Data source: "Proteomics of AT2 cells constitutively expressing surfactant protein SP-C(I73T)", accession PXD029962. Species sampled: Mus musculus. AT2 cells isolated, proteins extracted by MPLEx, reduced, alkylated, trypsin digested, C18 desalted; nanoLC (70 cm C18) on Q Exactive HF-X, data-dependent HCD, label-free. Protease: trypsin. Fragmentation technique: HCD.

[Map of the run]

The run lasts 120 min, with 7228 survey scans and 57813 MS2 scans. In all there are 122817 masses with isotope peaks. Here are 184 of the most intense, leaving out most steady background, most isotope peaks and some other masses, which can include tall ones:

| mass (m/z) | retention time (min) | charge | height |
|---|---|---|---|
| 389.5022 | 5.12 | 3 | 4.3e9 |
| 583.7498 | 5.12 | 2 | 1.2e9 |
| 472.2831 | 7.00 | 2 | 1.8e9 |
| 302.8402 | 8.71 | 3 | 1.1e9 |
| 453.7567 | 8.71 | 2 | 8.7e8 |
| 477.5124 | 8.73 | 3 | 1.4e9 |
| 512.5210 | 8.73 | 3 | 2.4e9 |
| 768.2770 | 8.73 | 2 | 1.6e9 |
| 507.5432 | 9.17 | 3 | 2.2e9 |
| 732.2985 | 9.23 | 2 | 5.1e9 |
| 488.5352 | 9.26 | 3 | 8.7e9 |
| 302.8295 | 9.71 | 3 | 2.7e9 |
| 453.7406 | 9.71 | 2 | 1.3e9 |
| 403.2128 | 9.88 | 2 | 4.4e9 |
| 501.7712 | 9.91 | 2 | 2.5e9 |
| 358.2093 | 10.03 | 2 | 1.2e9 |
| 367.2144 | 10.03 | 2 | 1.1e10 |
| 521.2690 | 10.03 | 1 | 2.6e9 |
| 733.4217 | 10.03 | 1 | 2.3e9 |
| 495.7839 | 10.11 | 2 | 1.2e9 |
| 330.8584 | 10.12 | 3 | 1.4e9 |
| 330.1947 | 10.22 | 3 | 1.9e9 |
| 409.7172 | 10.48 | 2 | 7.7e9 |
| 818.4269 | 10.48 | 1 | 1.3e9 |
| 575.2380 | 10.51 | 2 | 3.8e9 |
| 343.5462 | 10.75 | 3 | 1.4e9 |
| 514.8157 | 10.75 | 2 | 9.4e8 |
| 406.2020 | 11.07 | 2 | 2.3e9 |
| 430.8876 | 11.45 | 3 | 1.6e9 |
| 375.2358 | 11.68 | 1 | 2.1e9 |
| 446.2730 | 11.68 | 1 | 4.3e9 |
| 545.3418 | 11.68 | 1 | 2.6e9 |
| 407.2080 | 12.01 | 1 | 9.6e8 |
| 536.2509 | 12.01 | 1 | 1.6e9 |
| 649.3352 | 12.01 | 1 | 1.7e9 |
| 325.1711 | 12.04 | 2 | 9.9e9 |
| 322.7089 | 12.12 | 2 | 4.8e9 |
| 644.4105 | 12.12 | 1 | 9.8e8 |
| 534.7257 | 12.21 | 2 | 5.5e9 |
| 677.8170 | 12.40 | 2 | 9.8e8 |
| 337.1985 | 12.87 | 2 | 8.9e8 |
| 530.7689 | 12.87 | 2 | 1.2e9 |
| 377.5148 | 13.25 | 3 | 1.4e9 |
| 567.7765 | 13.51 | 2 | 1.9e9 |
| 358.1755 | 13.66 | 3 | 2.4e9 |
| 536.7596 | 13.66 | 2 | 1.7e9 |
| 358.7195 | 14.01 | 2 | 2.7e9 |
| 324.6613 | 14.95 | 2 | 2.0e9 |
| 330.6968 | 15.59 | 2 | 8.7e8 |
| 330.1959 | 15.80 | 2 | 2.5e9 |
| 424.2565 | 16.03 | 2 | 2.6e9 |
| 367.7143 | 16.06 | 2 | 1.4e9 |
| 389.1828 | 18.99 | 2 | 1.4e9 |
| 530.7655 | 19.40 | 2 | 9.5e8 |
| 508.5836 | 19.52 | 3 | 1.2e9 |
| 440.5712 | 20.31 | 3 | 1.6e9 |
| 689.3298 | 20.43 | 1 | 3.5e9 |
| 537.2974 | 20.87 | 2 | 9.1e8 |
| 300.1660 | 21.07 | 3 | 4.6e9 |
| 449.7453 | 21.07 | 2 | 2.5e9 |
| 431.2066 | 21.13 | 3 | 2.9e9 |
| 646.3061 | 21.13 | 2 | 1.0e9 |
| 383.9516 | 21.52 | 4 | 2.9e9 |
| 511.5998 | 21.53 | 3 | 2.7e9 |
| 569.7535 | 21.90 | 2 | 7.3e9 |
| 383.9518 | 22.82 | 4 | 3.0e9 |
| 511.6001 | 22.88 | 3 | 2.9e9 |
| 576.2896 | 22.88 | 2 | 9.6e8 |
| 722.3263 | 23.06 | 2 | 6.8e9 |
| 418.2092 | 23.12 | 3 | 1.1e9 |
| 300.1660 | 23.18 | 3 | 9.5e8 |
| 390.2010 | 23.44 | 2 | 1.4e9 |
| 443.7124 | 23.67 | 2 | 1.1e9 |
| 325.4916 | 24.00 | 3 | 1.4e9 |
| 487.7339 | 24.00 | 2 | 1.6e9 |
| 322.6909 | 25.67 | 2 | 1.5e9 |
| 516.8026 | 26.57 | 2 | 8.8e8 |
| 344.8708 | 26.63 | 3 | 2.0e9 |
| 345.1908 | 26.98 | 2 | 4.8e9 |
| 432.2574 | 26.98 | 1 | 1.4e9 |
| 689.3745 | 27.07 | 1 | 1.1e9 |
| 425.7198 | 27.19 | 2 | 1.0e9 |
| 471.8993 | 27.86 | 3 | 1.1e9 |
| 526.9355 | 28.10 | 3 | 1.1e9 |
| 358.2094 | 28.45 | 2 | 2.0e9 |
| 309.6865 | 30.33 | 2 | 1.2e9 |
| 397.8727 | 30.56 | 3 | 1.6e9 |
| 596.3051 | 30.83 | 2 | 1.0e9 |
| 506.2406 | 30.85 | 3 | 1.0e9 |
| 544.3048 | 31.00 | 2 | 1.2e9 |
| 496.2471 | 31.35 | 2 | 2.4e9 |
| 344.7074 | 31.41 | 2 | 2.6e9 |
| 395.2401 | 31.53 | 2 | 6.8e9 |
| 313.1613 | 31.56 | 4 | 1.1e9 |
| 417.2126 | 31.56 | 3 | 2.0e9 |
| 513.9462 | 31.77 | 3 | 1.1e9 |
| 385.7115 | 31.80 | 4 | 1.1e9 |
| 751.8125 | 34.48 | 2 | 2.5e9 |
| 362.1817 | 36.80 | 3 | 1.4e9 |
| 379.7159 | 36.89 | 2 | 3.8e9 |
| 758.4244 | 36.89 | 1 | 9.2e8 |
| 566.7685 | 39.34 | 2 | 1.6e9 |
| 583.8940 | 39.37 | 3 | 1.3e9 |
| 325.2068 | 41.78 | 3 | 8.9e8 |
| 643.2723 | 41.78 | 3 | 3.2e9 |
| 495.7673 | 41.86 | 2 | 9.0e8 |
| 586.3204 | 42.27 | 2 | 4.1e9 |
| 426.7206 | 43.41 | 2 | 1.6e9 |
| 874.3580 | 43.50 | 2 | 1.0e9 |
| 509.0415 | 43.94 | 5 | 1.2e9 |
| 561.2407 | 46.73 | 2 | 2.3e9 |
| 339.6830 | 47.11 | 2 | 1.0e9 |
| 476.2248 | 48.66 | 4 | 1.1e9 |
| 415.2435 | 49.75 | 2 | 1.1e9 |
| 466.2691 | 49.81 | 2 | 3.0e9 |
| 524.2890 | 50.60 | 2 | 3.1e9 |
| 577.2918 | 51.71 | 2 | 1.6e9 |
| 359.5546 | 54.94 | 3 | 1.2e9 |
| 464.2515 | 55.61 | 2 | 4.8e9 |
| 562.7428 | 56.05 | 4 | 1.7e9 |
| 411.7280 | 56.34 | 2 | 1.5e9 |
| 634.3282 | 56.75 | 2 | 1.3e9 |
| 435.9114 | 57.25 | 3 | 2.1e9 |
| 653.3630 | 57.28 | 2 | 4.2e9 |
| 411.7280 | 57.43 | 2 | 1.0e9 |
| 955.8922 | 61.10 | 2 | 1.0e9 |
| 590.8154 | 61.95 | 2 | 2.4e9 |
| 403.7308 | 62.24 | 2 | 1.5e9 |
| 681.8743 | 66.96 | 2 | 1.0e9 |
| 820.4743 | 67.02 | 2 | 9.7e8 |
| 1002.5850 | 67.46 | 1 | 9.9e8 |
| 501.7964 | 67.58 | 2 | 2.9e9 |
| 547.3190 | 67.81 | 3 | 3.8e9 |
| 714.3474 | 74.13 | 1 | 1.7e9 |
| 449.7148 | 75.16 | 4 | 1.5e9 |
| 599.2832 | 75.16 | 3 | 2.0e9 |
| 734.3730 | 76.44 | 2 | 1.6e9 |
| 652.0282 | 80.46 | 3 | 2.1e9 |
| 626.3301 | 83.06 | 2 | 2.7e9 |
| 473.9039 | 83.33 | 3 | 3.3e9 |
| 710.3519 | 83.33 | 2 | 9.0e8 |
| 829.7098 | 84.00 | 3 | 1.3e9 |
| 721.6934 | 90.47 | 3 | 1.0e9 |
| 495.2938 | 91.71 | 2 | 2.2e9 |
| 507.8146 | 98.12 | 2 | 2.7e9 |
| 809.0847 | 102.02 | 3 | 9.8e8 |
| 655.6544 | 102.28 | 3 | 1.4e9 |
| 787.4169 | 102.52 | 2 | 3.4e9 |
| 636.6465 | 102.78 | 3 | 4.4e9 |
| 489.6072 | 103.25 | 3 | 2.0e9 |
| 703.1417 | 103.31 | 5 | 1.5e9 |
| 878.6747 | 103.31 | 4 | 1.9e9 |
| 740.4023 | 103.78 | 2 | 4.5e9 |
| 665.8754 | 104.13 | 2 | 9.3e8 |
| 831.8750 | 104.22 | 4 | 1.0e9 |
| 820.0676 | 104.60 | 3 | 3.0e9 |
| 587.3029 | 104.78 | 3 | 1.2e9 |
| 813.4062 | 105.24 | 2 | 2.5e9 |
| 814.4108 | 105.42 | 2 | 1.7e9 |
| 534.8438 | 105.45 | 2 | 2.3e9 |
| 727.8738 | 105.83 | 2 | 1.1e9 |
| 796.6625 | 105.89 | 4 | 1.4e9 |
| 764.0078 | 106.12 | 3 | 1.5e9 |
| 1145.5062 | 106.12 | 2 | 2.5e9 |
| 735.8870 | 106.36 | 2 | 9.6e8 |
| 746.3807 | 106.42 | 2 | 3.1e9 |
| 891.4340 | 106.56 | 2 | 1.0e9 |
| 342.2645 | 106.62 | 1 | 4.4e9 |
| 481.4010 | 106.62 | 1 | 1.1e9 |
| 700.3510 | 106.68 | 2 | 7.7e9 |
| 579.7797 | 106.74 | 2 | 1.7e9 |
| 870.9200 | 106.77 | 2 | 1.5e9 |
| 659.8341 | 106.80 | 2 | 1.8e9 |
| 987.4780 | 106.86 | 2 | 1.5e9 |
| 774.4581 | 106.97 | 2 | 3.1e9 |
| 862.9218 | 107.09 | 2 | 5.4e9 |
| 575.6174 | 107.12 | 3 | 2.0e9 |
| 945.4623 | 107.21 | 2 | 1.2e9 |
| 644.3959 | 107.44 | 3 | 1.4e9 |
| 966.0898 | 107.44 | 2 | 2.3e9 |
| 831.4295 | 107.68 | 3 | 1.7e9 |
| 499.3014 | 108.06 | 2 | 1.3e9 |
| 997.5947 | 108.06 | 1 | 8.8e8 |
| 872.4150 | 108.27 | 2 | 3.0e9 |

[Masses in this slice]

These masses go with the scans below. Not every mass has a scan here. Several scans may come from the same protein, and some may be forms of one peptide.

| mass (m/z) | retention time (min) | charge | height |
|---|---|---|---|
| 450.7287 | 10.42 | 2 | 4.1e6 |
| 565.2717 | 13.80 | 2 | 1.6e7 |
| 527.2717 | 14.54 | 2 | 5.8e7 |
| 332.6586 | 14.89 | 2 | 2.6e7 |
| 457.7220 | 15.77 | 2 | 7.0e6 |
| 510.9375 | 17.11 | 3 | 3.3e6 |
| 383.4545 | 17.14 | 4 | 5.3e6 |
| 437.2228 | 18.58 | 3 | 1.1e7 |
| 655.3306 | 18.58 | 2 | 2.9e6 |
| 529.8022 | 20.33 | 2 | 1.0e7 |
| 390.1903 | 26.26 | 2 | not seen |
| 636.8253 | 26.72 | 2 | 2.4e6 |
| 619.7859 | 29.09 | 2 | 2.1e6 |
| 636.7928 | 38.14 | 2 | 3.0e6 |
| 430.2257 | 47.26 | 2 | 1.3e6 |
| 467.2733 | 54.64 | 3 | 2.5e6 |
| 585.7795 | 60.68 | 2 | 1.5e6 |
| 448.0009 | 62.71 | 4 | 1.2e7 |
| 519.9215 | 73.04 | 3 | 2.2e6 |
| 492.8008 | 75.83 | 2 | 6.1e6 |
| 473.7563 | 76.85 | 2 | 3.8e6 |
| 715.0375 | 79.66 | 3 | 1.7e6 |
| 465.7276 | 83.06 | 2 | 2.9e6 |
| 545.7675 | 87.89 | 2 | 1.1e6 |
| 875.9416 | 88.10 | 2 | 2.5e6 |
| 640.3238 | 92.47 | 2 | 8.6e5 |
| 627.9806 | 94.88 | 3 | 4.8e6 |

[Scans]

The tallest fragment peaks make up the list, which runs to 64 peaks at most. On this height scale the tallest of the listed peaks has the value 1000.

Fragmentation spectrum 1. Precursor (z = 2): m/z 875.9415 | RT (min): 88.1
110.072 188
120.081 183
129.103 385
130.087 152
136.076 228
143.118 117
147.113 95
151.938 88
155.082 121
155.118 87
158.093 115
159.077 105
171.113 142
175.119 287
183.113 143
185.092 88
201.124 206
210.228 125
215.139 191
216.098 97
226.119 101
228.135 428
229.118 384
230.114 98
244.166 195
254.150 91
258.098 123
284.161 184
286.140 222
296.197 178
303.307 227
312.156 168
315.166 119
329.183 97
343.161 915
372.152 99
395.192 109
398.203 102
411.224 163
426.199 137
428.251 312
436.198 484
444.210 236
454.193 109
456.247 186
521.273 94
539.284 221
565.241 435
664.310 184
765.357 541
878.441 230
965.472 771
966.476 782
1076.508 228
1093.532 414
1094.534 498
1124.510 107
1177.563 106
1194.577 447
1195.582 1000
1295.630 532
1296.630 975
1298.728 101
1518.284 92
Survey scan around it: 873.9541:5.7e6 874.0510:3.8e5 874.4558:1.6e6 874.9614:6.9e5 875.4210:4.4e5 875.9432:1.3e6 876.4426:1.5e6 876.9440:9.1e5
Matched peaks:
175.119 y1+
436.198 y3+
565.241 y4+
664.310 y5+
765.357 y6+
878.441 y7+
965.472 y8+
1093.532 y9+
1194.577 y10+
1295.630 y11+
228.135 b3+
343.161 b4+
456.247 b5+
158.093 y1-NH3+
1076.508 y9-NH3+
1177.563 y10-NH3+
539.284 b6-H2O+
315.166 a4+
428.251 a5+
286.140 internal GLD
329.183 internal QSL
966.476 y8+ isotope
1094.534 y9+ isotope
Best match: GGLDLTTQSLTVETC[+57.0215]R
Confidence: 0.99
Other possibilities: none

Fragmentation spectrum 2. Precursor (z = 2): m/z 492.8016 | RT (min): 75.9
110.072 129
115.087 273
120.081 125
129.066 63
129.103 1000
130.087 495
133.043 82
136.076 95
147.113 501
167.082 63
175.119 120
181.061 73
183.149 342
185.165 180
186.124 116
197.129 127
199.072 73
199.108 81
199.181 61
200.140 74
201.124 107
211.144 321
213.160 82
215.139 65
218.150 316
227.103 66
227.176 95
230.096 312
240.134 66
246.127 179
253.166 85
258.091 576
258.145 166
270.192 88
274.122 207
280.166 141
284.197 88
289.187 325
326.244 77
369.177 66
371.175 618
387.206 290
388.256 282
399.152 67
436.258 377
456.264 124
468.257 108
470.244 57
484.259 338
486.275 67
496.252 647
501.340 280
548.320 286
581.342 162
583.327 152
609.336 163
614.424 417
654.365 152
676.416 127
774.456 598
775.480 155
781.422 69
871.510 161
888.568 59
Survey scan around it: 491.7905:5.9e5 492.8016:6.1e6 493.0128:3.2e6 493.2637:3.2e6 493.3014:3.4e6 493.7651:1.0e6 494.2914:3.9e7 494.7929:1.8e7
Matched peaks:
147.113 y1+
218.150 y2+
289.187 y3+
388.256 y4+
501.340 y5+
614.424 y6+
774.456 y7+
871.510 y8+
436.258 y8++
211.144 b2+
371.175 b3+
484.259 b4+
129.103 y1-H2O+
130.087 y1-NH3+
200.140 y2-H2O+
201.124 y2-NH3+
183.149 a2+
456.264 a4+
185.165 internal IV-CO
199.181 internal LI-CO
213.160 internal IV
227.176 internal LI
230.096 internal PC[+57.0215]-CO
246.127 internal C[+57.0215]L-CO
258.091 internal PC[+57.0215]
274.122 internal C[+57.0215]L
284.197 internal IVA
326.244 internal LIV
387.206 internal C[+57.0215]LI
486.275 internal C[+57.0215]LIV
583.327 internal PC[+57.0215]LIV
654.365 internal PC[+57.0215]LIVA
133.043 imm C(cam)
Best match: IPC[+57.0215]LIVAAK
Confidence: 0.99
Other possibilities: none

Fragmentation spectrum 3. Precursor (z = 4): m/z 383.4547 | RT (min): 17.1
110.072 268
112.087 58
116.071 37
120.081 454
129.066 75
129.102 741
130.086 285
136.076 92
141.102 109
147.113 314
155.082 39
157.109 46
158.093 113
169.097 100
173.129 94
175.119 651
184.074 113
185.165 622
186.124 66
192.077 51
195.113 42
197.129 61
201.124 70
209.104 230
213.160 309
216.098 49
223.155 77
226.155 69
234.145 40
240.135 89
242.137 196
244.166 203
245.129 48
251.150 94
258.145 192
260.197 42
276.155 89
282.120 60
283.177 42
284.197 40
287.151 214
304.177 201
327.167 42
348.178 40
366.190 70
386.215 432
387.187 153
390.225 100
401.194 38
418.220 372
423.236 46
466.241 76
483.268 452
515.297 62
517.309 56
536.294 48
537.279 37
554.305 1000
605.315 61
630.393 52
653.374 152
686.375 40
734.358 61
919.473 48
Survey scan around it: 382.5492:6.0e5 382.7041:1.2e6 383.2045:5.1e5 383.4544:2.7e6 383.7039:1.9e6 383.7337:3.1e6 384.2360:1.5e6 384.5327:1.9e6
Matched peaks:
147.113 y1+
276.155 y2+
605.315 y5+
734.358 y6+
919.473 y8+
304.177 b2+
418.220 b3+
129.102 y1-H2O+
130.086 y1-NH3+
258.145 y2-H2O+
387.187 y3-H2O+
287.151 b2-NH3+
401.194 b3-NH3+
390.225 a3+
283.177 internal PGK
112.087 imm R-NH3
120.081 imm F
Best match: FRNPPGKESLEEK
Confidence: 0.99
Other possibilities: none
Likely also present: IVAPPGGR/2 at m/z 383.73, with y1+ 175.119, b2+ 213.160, b3+ 284.197, y4+ 386.215, y5+ 483.268, y6+ 554.305, y7+ 653.374

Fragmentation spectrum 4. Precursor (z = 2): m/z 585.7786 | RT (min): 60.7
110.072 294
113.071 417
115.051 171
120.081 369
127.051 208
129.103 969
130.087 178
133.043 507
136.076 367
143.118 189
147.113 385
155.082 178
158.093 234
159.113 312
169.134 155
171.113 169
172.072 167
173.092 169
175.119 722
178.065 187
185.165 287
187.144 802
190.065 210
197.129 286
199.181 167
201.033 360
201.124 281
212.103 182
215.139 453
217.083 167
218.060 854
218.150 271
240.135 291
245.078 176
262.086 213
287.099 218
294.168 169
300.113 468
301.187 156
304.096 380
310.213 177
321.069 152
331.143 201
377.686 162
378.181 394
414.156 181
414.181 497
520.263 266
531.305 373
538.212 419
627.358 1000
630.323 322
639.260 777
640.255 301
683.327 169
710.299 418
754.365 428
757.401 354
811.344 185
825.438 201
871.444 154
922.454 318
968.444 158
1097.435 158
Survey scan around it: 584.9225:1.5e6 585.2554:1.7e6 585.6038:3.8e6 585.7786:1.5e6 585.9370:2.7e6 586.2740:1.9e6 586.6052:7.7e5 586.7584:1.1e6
Matched peaks:
175.119 y1+
531.305 y4+
757.401 y6+
871.444 y7+
300.113 b2+
414.156 b3+
640.255 b5+
158.093 y1-NH3+
Best match: C[+39.9949]RNPEWGLR
Confidence: 0.40
Other possibilities: anything else, probability 0.60

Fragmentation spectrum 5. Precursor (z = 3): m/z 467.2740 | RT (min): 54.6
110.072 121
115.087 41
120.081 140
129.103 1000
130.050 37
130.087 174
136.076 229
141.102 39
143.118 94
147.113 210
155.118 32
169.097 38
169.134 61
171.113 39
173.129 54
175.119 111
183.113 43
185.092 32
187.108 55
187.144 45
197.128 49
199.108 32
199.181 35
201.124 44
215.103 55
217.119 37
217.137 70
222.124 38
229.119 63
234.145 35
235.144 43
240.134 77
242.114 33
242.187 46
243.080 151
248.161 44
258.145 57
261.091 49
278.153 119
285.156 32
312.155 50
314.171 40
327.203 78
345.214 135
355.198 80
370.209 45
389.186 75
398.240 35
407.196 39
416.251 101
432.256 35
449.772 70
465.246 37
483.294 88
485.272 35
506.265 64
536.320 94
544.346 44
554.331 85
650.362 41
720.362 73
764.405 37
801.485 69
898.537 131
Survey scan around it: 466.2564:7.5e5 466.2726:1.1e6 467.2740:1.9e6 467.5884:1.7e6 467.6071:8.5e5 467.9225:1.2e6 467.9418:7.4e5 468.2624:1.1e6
Matched peaks:
147.113 y1+
248.161 y2+
345.214 y3+
416.251 y4+
544.346 y5+
801.485 y8+
898.537 y9+
449.772 y9++
130.050 b1+
261.091 b2+
129.103 y1-H2O+
130.087 y1-NH3+
327.203 y3-H2O+
398.240 y4-H2O+
243.080 b2-H2O+
240.134 internal SGL-H2O
242.114 internal PSG
258.145 internal SGL
355.198 internal PSGL
370.209 internal KPSG
483.294 internal PSGLK
554.331 internal PSGLKA
Best match: [+42.0106]-SMLKPSGLKAPTK
Confidence: 0.99
Other possibilities: none

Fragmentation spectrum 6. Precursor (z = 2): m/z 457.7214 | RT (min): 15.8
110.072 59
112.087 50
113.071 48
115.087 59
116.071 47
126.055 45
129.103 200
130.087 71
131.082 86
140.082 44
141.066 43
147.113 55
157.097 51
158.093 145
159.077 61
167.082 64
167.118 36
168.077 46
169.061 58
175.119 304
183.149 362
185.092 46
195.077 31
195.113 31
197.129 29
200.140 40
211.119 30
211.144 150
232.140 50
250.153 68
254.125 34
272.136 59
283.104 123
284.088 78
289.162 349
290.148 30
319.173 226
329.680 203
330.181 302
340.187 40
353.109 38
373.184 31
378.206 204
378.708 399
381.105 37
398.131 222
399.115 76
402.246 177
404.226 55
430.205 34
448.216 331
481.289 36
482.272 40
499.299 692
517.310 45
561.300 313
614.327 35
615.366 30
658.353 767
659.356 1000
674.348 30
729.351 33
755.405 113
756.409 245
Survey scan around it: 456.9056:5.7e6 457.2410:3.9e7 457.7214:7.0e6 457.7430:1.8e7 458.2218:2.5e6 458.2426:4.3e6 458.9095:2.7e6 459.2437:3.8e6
Matched peaks:
175.119 y1+
232.140 y2+
289.162 y3+
402.246 y4+
499.299 y5+
250.153 y5++
614.327 y6+
729.351 y7+
272.136 y3-NH3+
482.272 y5-NH3+
168.077 b2-H2O+
169.061 b2-NH3+
283.104 b3-H2O+
284.088 b3-NH3+
398.131 b4-H2O+
399.115 b4-NH3+
158.093 a2+
112.087 imm R-NH3
Best match: QGDDPIGGR
Confidence: 0.99
Other possibilities: none

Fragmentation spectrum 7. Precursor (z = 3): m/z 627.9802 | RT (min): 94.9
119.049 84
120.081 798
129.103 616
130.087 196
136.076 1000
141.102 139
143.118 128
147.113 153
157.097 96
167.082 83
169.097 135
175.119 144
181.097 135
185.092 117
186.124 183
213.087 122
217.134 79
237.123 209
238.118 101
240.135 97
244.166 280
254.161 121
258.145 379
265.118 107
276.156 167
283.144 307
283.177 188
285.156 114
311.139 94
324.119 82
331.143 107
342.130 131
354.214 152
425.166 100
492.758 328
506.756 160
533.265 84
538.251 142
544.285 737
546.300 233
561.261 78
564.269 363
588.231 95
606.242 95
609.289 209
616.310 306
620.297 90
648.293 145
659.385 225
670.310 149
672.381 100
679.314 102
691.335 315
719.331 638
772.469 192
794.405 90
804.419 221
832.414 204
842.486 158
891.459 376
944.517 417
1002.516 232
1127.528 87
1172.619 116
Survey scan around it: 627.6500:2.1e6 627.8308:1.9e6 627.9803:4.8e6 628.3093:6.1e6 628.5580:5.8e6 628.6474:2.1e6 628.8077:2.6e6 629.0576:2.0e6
Matched peaks:
175.119 y1+
544.285 y5+
672.381 y6+
842.486 y8+
1002.516 y9+
1172.619 y11+
492.758 y9-H2O++
217.134 a2+
120.081 imm F
Best match: FPSAFC[+57.0215]GIC[+57.0215]GLKPTGNR
Confidence: 0.90
Other possibilities: none
Likely also present: YFGDIISVGQR/2 at m/z 627.83, with b2+ 311.139, y5+ 546.300, y6+ 659.385, y7+ 772.469, y9+ 944.517

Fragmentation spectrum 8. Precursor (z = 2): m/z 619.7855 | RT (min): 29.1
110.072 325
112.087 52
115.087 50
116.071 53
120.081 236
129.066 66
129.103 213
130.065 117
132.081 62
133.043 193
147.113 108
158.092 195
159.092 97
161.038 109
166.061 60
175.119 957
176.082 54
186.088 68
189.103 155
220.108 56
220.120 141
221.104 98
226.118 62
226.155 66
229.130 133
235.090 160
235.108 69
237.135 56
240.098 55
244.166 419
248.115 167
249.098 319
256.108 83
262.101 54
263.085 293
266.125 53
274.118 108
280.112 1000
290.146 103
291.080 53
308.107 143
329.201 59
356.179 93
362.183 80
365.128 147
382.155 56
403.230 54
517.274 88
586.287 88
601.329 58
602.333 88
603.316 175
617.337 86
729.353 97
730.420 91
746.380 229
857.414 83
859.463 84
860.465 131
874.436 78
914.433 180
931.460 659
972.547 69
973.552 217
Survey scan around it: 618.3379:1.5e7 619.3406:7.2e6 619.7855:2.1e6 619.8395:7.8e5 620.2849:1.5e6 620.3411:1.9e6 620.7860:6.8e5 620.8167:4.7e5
Matched peaks:
175.119 y1+
290.146 y2+
403.230 y3+
517.274 y4+
746.380 y6+
874.436 y7+
931.460 y8+
308.107 b2+
365.128 b3+
158.092 y1-NH3+
729.353 y6-NH3+
857.414 y7-NH3+
914.433 y8-NH3+
133.043 a1+
280.112 a2+
186.088 internal GQ
112.087 imm R-NH3
120.081 imm F
Best match: C[+57.0215]FGQQTNLDR
Confidence: 0.99
Other possibilities: none

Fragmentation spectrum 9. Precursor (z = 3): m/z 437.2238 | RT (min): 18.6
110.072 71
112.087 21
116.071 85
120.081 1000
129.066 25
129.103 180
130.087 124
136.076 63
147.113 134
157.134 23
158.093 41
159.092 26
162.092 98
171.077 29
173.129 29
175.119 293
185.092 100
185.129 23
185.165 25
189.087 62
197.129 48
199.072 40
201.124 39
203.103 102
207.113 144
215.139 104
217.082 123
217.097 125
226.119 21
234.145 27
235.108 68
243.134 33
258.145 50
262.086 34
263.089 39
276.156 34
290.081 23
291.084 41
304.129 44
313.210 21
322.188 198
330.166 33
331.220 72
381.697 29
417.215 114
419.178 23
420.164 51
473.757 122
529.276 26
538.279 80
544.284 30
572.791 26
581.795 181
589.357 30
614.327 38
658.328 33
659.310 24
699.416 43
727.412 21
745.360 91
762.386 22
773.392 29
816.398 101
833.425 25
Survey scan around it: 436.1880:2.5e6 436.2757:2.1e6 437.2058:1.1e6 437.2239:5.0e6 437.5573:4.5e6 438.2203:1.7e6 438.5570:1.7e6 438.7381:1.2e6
Matched peaks:
175.119 y1+
331.220 y2+
762.386 y6+
381.697 y6++
833.425 y7+
417.215 y7++
473.757 y8++
538.279 y9++
581.795 y10++
235.108 b2+
158.093 y1-NH3+
313.210 y2-H2O+
544.284 y4-NH3+
658.328 y5-NH3+
745.360 y6-NH3+
816.398 y7-NH3+
529.276 y9-H2O++
572.791 y10-H2O++
217.097 b2-H2O+
207.113 a2+
157.134 internal IA-CO
185.129 internal IA
189.087 internal SE-CO
199.072 internal SE-H2O
215.139 internal EI-CO
217.082 internal SE
243.134 internal EI
330.166 internal SEI
112.087 imm R-NH3
120.081 imm F
Best match: FSEIASNTERR
Confidence: 0.99
Other possibilities: none

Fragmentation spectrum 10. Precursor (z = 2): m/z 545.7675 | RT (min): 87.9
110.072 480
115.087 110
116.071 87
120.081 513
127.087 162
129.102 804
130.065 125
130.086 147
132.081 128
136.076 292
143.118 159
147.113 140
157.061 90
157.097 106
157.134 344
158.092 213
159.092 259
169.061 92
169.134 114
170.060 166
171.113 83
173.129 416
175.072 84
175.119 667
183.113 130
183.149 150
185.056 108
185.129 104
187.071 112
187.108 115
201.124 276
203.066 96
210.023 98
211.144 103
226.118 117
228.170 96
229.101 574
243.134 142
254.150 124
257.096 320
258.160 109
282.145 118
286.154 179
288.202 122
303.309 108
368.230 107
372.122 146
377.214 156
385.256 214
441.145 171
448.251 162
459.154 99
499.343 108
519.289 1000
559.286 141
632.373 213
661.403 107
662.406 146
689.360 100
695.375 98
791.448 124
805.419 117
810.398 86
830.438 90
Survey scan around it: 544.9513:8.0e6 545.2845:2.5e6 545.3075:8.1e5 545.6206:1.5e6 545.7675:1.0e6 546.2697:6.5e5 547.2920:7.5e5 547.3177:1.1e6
Matched peaks:
175.119 y1+
377.214 y3+
448.251 y4+
519.289 y5+
632.373 y6+
257.096 b2+
372.122 b3+
459.154 b4+
158.092 y1-NH3+
441.145 b4-H2O+
229.101 a2+
Best match: C[+39.9949]LDSIAATTR
Confidence: 0.75
Other possibilities: anything else, probability 0.25

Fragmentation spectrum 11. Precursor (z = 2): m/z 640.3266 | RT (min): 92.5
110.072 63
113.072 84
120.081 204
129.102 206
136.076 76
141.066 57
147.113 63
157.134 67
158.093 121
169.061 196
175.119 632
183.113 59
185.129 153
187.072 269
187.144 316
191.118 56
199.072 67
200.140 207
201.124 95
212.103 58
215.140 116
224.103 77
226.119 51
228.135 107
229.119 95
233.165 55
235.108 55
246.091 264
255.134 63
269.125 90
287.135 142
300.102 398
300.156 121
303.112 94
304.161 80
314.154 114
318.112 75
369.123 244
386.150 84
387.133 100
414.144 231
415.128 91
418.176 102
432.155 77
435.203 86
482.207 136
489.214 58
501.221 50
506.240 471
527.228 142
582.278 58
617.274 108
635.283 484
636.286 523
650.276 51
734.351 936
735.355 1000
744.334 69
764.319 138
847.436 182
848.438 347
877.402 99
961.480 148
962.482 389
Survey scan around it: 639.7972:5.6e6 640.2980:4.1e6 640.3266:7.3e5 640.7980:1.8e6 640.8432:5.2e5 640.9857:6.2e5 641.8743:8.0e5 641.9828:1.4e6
Matched peaks:
175.119 y1+
650.276 y5+
764.319 y6+
877.402 y7+
185.129 b2+
848.438 b8+
158.093 y1-NH3+
157.134 a2+
120.081 imm F
Best match: LAAFLNSMC[+57.0215]PR
Confidence: 0.90
Other possibilities: none
Likely also present: EGMNIVEAMER/2 at m/z 639.80, with b2+ 187.072, y2+ 304.161, b3+ 318.112, b4+ 432.155, y3+ 435.203, y4+ 506.240, y5+ 635.283, y6+ 734.351, y7+ 847.436, y8+ 961.480

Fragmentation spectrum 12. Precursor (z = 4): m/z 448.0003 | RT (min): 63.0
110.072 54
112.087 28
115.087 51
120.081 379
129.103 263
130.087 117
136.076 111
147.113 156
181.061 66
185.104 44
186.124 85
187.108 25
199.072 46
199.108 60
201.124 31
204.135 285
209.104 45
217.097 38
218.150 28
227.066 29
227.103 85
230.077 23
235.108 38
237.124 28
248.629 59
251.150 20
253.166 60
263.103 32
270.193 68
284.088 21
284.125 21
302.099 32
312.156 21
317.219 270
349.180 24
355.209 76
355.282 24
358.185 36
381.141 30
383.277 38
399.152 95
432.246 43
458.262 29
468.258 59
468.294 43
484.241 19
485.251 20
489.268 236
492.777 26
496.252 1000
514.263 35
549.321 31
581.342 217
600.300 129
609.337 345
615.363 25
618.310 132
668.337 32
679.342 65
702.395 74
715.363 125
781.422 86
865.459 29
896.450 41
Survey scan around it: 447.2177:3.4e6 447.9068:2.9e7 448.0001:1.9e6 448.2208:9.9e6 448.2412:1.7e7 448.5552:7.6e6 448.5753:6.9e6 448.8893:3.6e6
Matched peaks:
147.113 y1+
668.337 y5+
781.422 y6+
129.103 y1-H2O+
130.087 y1-NH3+
201.124 a2+
136.076 imm Y
Best match: DLLDDILPLLYQETK
Confidence: 0.55
Other possibilities: EAVLDAQFLVLASDLGK, probability 0.20; anything else, probability 0.25
Another sequence also explains some of the peaks.
Likely also present: FDNTYSFIHAK/3 at m/z 448.22, with y2+ 218.150, b2+ 263.103, y3+ 355.209, y4+ 468.294, y5+ 615.363, y6+ 702.395, y7+ 865.459

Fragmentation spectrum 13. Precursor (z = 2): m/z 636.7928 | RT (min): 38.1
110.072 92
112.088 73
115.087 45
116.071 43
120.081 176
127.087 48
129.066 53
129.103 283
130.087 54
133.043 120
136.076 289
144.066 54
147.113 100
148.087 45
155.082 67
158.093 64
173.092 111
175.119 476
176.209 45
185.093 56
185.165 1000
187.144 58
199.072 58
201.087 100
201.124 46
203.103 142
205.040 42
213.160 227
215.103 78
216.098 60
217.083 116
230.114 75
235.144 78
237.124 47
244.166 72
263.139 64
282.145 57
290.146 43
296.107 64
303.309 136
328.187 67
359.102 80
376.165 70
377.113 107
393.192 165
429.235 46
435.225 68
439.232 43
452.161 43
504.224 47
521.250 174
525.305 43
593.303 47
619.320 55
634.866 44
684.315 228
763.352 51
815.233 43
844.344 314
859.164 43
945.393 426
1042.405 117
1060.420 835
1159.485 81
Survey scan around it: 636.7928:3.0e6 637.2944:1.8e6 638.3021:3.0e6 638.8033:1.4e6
Matched peaks:
175.119 y1+
393.192 y3+
521.250 y4+
684.315 y5+
844.344 y6+
945.393 y7+
1060.420 y8+
1159.485 y9+
213.160 b2+
328.187 b3+
429.235 b4+
158.093 y1-NH3+
376.165 y3-NH3+
504.224 y4-NH3+
1042.405 y8-H2O+
185.165 a2+
199.072 internal DT-H2O
215.103 internal VD
216.098 internal QS
217.083 internal DT
359.102 internal DTC[+57.0215]-H2O
377.113 internal DTC[+57.0215]
452.161 internal C[+57.0215]YQ
112.088 imm R-NH3
133.043 imm C(cam)
136.076 imm Y
Best match: LVDTC[+57.0215]YQSMR
Confidence: 0.99
Other possibilities: none

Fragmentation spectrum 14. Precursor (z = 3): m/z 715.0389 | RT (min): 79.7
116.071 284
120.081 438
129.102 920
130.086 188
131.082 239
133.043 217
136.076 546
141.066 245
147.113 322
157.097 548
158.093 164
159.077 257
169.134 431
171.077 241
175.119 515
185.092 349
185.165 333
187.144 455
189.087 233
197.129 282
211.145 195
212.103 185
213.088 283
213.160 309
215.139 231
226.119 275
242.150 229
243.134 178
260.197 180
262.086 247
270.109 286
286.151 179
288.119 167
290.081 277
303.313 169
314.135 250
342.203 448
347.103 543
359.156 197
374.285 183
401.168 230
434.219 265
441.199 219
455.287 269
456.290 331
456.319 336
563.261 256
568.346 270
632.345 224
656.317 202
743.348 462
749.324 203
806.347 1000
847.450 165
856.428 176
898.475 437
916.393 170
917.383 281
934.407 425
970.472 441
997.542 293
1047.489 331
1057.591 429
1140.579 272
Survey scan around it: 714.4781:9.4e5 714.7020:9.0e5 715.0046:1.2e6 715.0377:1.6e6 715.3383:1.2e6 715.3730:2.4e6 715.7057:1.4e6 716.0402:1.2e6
Matched peaks:
175.119 y1+
434.219 y3+
563.261 y4+
749.324 y6+
806.347 y7+
934.407 y8+
1047.489 y9+
898.475 b10+
997.542 b11+
158.093 y1-NH3+
286.151 y2-NH3+
916.393 y8-H2O+
917.383 y8-NH3+
226.119 b2-NH3+
Best match: KNGAVQAASAVVLQGGEEMQR
Confidence: 0.90
Other possibilities: none

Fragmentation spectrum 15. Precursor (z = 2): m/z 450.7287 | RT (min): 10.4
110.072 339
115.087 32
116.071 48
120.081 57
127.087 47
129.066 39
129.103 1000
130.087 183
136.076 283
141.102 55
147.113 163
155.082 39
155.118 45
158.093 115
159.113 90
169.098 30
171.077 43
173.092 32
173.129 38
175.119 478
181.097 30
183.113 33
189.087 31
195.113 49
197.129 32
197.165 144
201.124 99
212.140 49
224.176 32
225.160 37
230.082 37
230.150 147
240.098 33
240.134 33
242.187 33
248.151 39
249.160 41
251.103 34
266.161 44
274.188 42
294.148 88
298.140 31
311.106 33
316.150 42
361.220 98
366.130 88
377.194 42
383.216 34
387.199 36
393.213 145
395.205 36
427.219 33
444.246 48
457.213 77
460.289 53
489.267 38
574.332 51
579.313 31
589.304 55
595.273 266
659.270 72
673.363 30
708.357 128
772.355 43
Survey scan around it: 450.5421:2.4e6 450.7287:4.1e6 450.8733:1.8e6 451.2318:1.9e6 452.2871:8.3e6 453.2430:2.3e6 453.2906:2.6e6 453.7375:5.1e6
Matched peaks:
147.113 y1+
294.148 y2+
457.213 y3+
659.270 y5+
772.355 y6+
242.187 b2+
444.246 b4+
129.103 y1-H2O+
130.087 y1-NH3+
230.150 y2-CH4SO+
393.213 y3-CH4SO+
595.273 y5-CH4SO+
708.357 y6-CH4SO+
224.176 b2-H2O+
225.160 b2-NH3+
427.219 b4-NH3+
589.304 b5-H2O+
136.076 imm Y
Best match: KISDYM[+15.9949]K
Confidence: 0.99
Other possibilities: none

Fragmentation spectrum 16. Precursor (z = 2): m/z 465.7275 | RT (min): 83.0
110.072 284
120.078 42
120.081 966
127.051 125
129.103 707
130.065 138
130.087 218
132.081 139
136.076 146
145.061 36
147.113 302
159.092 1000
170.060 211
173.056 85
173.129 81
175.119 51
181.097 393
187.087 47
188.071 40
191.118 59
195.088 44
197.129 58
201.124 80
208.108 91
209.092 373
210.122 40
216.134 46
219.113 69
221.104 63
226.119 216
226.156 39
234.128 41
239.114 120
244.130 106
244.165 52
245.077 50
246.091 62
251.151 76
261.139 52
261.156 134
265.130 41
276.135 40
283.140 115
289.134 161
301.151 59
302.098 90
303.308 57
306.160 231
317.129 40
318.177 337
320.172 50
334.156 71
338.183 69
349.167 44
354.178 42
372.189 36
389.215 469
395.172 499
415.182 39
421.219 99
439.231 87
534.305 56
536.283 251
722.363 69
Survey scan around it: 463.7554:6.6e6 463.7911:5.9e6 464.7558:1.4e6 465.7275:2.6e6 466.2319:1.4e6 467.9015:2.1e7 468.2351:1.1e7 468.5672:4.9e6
Matched peaks:
147.113 y1+
261.156 y2+
318.177 y3+
389.215 y4+
536.283 y5+
722.363 y6+
209.092 b2+
395.172 b3+
129.103 y1-H2O+
130.087 y1-NH3+
244.130 y2-NH3+
301.151 y3-NH3+
372.189 y4-NH3+
181.097 a2+
191.118 internal FA-CO
219.113 internal FA
276.135 internal FAG
306.160 internal WF-CO
334.156 internal WF
120.081 imm F
159.092 imm W
Best match: [-17.0265]-QPWFAGNK
Confidence: 0.99
Other possibilities: none

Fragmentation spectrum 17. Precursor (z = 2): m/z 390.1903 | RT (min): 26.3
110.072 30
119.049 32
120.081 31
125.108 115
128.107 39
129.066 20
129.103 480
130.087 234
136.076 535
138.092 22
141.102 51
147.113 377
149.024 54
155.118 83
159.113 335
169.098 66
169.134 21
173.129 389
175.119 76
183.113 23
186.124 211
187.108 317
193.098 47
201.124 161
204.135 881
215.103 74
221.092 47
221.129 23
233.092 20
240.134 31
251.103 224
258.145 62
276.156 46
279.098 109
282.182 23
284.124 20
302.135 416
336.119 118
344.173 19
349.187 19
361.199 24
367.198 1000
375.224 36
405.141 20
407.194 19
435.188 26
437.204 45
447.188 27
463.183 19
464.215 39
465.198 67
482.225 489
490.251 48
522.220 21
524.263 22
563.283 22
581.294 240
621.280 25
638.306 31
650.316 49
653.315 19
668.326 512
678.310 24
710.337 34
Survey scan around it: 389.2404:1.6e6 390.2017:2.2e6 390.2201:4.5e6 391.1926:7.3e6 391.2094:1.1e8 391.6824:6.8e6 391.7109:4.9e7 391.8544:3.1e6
Matched peaks: no assignments
Best match: unassigned

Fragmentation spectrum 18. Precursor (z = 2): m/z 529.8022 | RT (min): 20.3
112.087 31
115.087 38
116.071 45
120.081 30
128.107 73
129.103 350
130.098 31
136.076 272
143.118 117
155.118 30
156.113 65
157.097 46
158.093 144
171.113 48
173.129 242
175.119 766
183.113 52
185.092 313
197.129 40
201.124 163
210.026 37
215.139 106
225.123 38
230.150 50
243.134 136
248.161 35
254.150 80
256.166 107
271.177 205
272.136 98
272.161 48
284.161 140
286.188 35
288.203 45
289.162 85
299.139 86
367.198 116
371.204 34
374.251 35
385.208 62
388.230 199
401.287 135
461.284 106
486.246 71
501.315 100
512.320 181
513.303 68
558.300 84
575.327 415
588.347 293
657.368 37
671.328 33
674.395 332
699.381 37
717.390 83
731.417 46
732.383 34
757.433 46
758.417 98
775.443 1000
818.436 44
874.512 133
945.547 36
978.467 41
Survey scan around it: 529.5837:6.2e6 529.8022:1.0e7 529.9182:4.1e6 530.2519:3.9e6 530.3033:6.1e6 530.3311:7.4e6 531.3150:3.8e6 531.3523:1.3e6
Matched peaks:
175.119 y1+
374.251 y3+
461.284 y4+
575.327 y5+
674.395 y6+
775.443 y7+
874.512 y8+
945.547 y9+
185.092 b2+
284.161 b3+
385.208 b4+
158.093 y1-NH3+
286.188 y2-NH3+
558.300 y5-NH3+
657.368 y6-NH3+
757.433 y7-H2O+
758.417 y7-NH3+
367.198 b4-H2O+
157.097 a2+
256.166 a3+
143.118 internal AV-CO
171.113 internal AV
173.129 internal VT-CO
183.113 internal VT-H2O
201.124 internal VT
254.150 internal AVT-H2O
272.161 internal AVT
112.087 imm R-NH3
Best match: [+42.0106]-AAVTVNSAKR
Confidence: 0.99
Other possibilities: none

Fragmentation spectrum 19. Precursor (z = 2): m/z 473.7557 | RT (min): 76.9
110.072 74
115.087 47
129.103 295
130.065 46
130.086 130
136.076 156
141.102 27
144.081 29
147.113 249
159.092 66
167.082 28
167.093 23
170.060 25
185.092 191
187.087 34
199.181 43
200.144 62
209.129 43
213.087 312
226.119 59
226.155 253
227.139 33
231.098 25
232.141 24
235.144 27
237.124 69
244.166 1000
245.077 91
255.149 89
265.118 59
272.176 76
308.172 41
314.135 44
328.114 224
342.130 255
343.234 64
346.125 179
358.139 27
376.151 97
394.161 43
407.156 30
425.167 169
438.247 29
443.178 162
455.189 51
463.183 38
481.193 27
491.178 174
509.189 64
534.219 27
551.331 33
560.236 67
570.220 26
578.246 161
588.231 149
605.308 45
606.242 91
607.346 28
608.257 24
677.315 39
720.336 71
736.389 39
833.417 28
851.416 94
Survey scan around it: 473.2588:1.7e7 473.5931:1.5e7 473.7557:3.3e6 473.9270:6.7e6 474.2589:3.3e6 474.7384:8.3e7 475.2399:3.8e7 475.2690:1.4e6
Matched peaks:
232.141 y2+
605.308 y5+
720.336 y6+
833.417 y7+
199.181 a2+
Best match: ILDLMEGR
Confidence: 0.90
Other possibilities: none

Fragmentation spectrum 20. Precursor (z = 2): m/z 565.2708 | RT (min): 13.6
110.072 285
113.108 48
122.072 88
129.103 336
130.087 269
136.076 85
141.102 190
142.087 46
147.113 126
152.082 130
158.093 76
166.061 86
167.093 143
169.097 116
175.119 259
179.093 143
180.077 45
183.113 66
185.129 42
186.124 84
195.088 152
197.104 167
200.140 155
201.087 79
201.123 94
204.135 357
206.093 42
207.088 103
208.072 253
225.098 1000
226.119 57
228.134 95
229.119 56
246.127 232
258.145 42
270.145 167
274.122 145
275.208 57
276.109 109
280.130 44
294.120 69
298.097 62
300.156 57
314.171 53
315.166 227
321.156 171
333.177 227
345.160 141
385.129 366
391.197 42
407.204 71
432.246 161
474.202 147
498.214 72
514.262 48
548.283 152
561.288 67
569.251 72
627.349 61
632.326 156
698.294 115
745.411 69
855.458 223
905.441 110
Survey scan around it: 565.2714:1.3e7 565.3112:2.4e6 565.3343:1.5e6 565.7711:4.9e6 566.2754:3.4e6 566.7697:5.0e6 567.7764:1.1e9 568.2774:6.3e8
Matched peaks: no assignments
Best match: no confident match

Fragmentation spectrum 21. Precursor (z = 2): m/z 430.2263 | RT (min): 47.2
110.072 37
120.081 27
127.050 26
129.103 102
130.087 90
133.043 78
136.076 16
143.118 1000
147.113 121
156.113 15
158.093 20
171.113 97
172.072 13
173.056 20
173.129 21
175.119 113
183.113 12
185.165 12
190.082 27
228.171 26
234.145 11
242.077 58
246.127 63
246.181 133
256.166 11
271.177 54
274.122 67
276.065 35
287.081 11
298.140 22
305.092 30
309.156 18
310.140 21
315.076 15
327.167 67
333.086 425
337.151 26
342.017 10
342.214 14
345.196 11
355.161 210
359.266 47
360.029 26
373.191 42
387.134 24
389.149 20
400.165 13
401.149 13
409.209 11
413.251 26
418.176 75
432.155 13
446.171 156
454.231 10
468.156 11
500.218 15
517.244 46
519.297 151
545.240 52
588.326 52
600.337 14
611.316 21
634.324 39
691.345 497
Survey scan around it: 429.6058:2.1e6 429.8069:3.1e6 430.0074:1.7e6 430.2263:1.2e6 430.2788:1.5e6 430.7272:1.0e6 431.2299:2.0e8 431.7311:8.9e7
Matched peaks:
175.119 y1+
588.326 y5+
173.056 b2+
158.093 y1-NH3+
Best match: GDVGAWVR
Confidence: 0.90
Other possibilities: none

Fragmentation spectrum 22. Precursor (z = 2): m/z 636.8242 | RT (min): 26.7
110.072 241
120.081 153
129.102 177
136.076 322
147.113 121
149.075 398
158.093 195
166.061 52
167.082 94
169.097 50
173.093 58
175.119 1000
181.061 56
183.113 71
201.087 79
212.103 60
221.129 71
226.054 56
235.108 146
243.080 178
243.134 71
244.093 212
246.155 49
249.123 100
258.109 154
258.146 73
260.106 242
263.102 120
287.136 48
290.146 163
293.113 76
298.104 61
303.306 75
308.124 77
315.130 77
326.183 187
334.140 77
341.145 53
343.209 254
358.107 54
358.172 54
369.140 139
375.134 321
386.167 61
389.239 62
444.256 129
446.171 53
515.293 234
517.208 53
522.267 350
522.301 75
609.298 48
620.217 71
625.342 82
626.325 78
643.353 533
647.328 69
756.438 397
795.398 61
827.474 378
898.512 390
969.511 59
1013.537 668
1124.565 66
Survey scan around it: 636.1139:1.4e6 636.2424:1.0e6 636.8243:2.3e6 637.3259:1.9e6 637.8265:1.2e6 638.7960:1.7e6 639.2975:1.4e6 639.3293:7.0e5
Matched peaks:
175.119 y1+
246.155 y2+
343.209 y3+
444.256 y4+
515.293 y5+
643.353 y6+
756.438 y7+
827.474 y8+
898.512 y9+
1013.537 y10+
260.106 b2+
375.134 b3+
446.171 b4+
517.208 b5+
158.093 y1-NH3+
326.183 y3-NH3+
625.342 y6-H2O+
626.325 y6-NH3+
1124.565 y11-NH3+
243.080 b2-NH3+
358.107 b3-NH3+
169.097 internal PA
173.093 internal AT
244.093 internal QD
258.109 internal DAA
315.130 internal QDA
386.167 internal QDAA
Best match: MQDAAIQATPAR
Confidence: 0.99
Other possibilities: none

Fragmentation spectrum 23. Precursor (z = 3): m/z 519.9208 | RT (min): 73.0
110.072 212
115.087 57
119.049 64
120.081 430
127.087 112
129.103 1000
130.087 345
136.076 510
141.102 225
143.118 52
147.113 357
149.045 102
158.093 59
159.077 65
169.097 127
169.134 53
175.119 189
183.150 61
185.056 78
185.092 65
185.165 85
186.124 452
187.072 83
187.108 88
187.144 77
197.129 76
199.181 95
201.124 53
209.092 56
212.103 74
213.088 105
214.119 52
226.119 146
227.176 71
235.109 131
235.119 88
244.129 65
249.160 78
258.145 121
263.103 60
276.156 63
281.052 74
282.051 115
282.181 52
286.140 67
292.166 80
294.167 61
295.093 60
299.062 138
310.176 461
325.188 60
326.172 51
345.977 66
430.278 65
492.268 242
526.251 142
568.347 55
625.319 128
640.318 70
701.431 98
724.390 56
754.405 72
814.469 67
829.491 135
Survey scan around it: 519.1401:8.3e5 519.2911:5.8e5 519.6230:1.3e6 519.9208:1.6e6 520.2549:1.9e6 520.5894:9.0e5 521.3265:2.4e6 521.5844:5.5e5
Matched peaks:
147.113 y1+
310.176 y2+
526.251 y4+
625.319 y5+
724.390 y6+
214.119 b2+
129.103 y1-H2O+
130.087 y1-NH3+
292.166 y2-H2O+
186.124 a2+
120.081 imm F
136.076 imm Y
Best match: NVDDFDKVVTDYK
Confidence: 0.99
Other possibilities: none

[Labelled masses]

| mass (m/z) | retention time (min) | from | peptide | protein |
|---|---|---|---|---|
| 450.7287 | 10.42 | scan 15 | KISDYM[+15.9949]K | Gstm2 (or a close relative) |
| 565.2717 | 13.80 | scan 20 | unlabelled | - |
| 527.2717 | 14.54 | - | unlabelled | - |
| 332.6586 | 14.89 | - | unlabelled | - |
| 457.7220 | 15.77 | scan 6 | QGDDPIGGR | Tns3 |
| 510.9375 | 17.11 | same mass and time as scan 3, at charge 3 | FRNPPGKESLEEK | Tmem30a |
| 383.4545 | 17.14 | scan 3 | FRNPPGKESLEEK | Tmem30a |
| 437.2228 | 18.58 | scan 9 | FSEIASNTERR | Chi3l1 |
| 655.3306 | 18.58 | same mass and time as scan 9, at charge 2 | FSEIASNTERR | Chi3l1 |
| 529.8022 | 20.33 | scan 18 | [+42.0106]-AAVTVNSAKR | Mthfs |
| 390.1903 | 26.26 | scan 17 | unlabelled | - |
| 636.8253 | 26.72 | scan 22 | MQDAAIQATPAR | Cobll1 |
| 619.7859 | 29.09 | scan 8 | C[+57.0215]FGQQTNLDR | Prdm16 (or a close relative) |
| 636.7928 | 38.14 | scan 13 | LVDTC[+57.0215]YQSMR | Agpat2 |
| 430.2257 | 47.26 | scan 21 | GDVGAWVR | Tbcd |
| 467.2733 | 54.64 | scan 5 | [+42.0106]-SMLKPSGLKAPTK | Clip1 |
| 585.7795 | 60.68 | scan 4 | C[+39.9949]RNPEWGLR (only a guess) | Mettl26, if the peptide is right |
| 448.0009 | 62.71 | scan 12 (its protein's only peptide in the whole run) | DLLDDILPLLYQETK (uncertain) | Cand2, if the peptide is right (rests on one peptide) |
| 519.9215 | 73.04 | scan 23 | NVDDFDKVVTDYK | Ccdc141 |
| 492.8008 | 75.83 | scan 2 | IPC[+57.0215]LIVAAK | Rhot1 |
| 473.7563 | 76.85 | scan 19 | ILDLMEGR | Poc1a |
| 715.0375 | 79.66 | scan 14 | KNGAVQAASAVVLQGGEEMQR | Pepd |
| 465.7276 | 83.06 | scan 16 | [-17.0265]-QPWFAGNK | Gstm2 |
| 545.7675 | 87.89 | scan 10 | C[+39.9949]LDSIAATTR (uncertain) | Mettl26, if the peptide is right |
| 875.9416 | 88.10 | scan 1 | GGLDLTTQSLTVETC[+57.0215]R | Lrrc45 |
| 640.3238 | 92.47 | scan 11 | LAAFLNSMC[+57.0215]PR | Faah |
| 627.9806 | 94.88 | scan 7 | FPSAFC[+57.0215]GIC[+57.0215]GLKPTGNR | Faah |

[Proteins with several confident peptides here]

- Scans 7 and 11: 2 peptides of Fatty-acid amide hydrolase 1 (Faah, O08914). These scans cover residues 244-260 and 429-439 of its 579 residues.
- Scans 15 and 16: 2 peptides of Glutathione S-transferase Mu 2 (Gstm2, P15626). These scans cover residues 145-152 and 193-199 of its 218 residues. 1 of the peptides could also come from a close relative.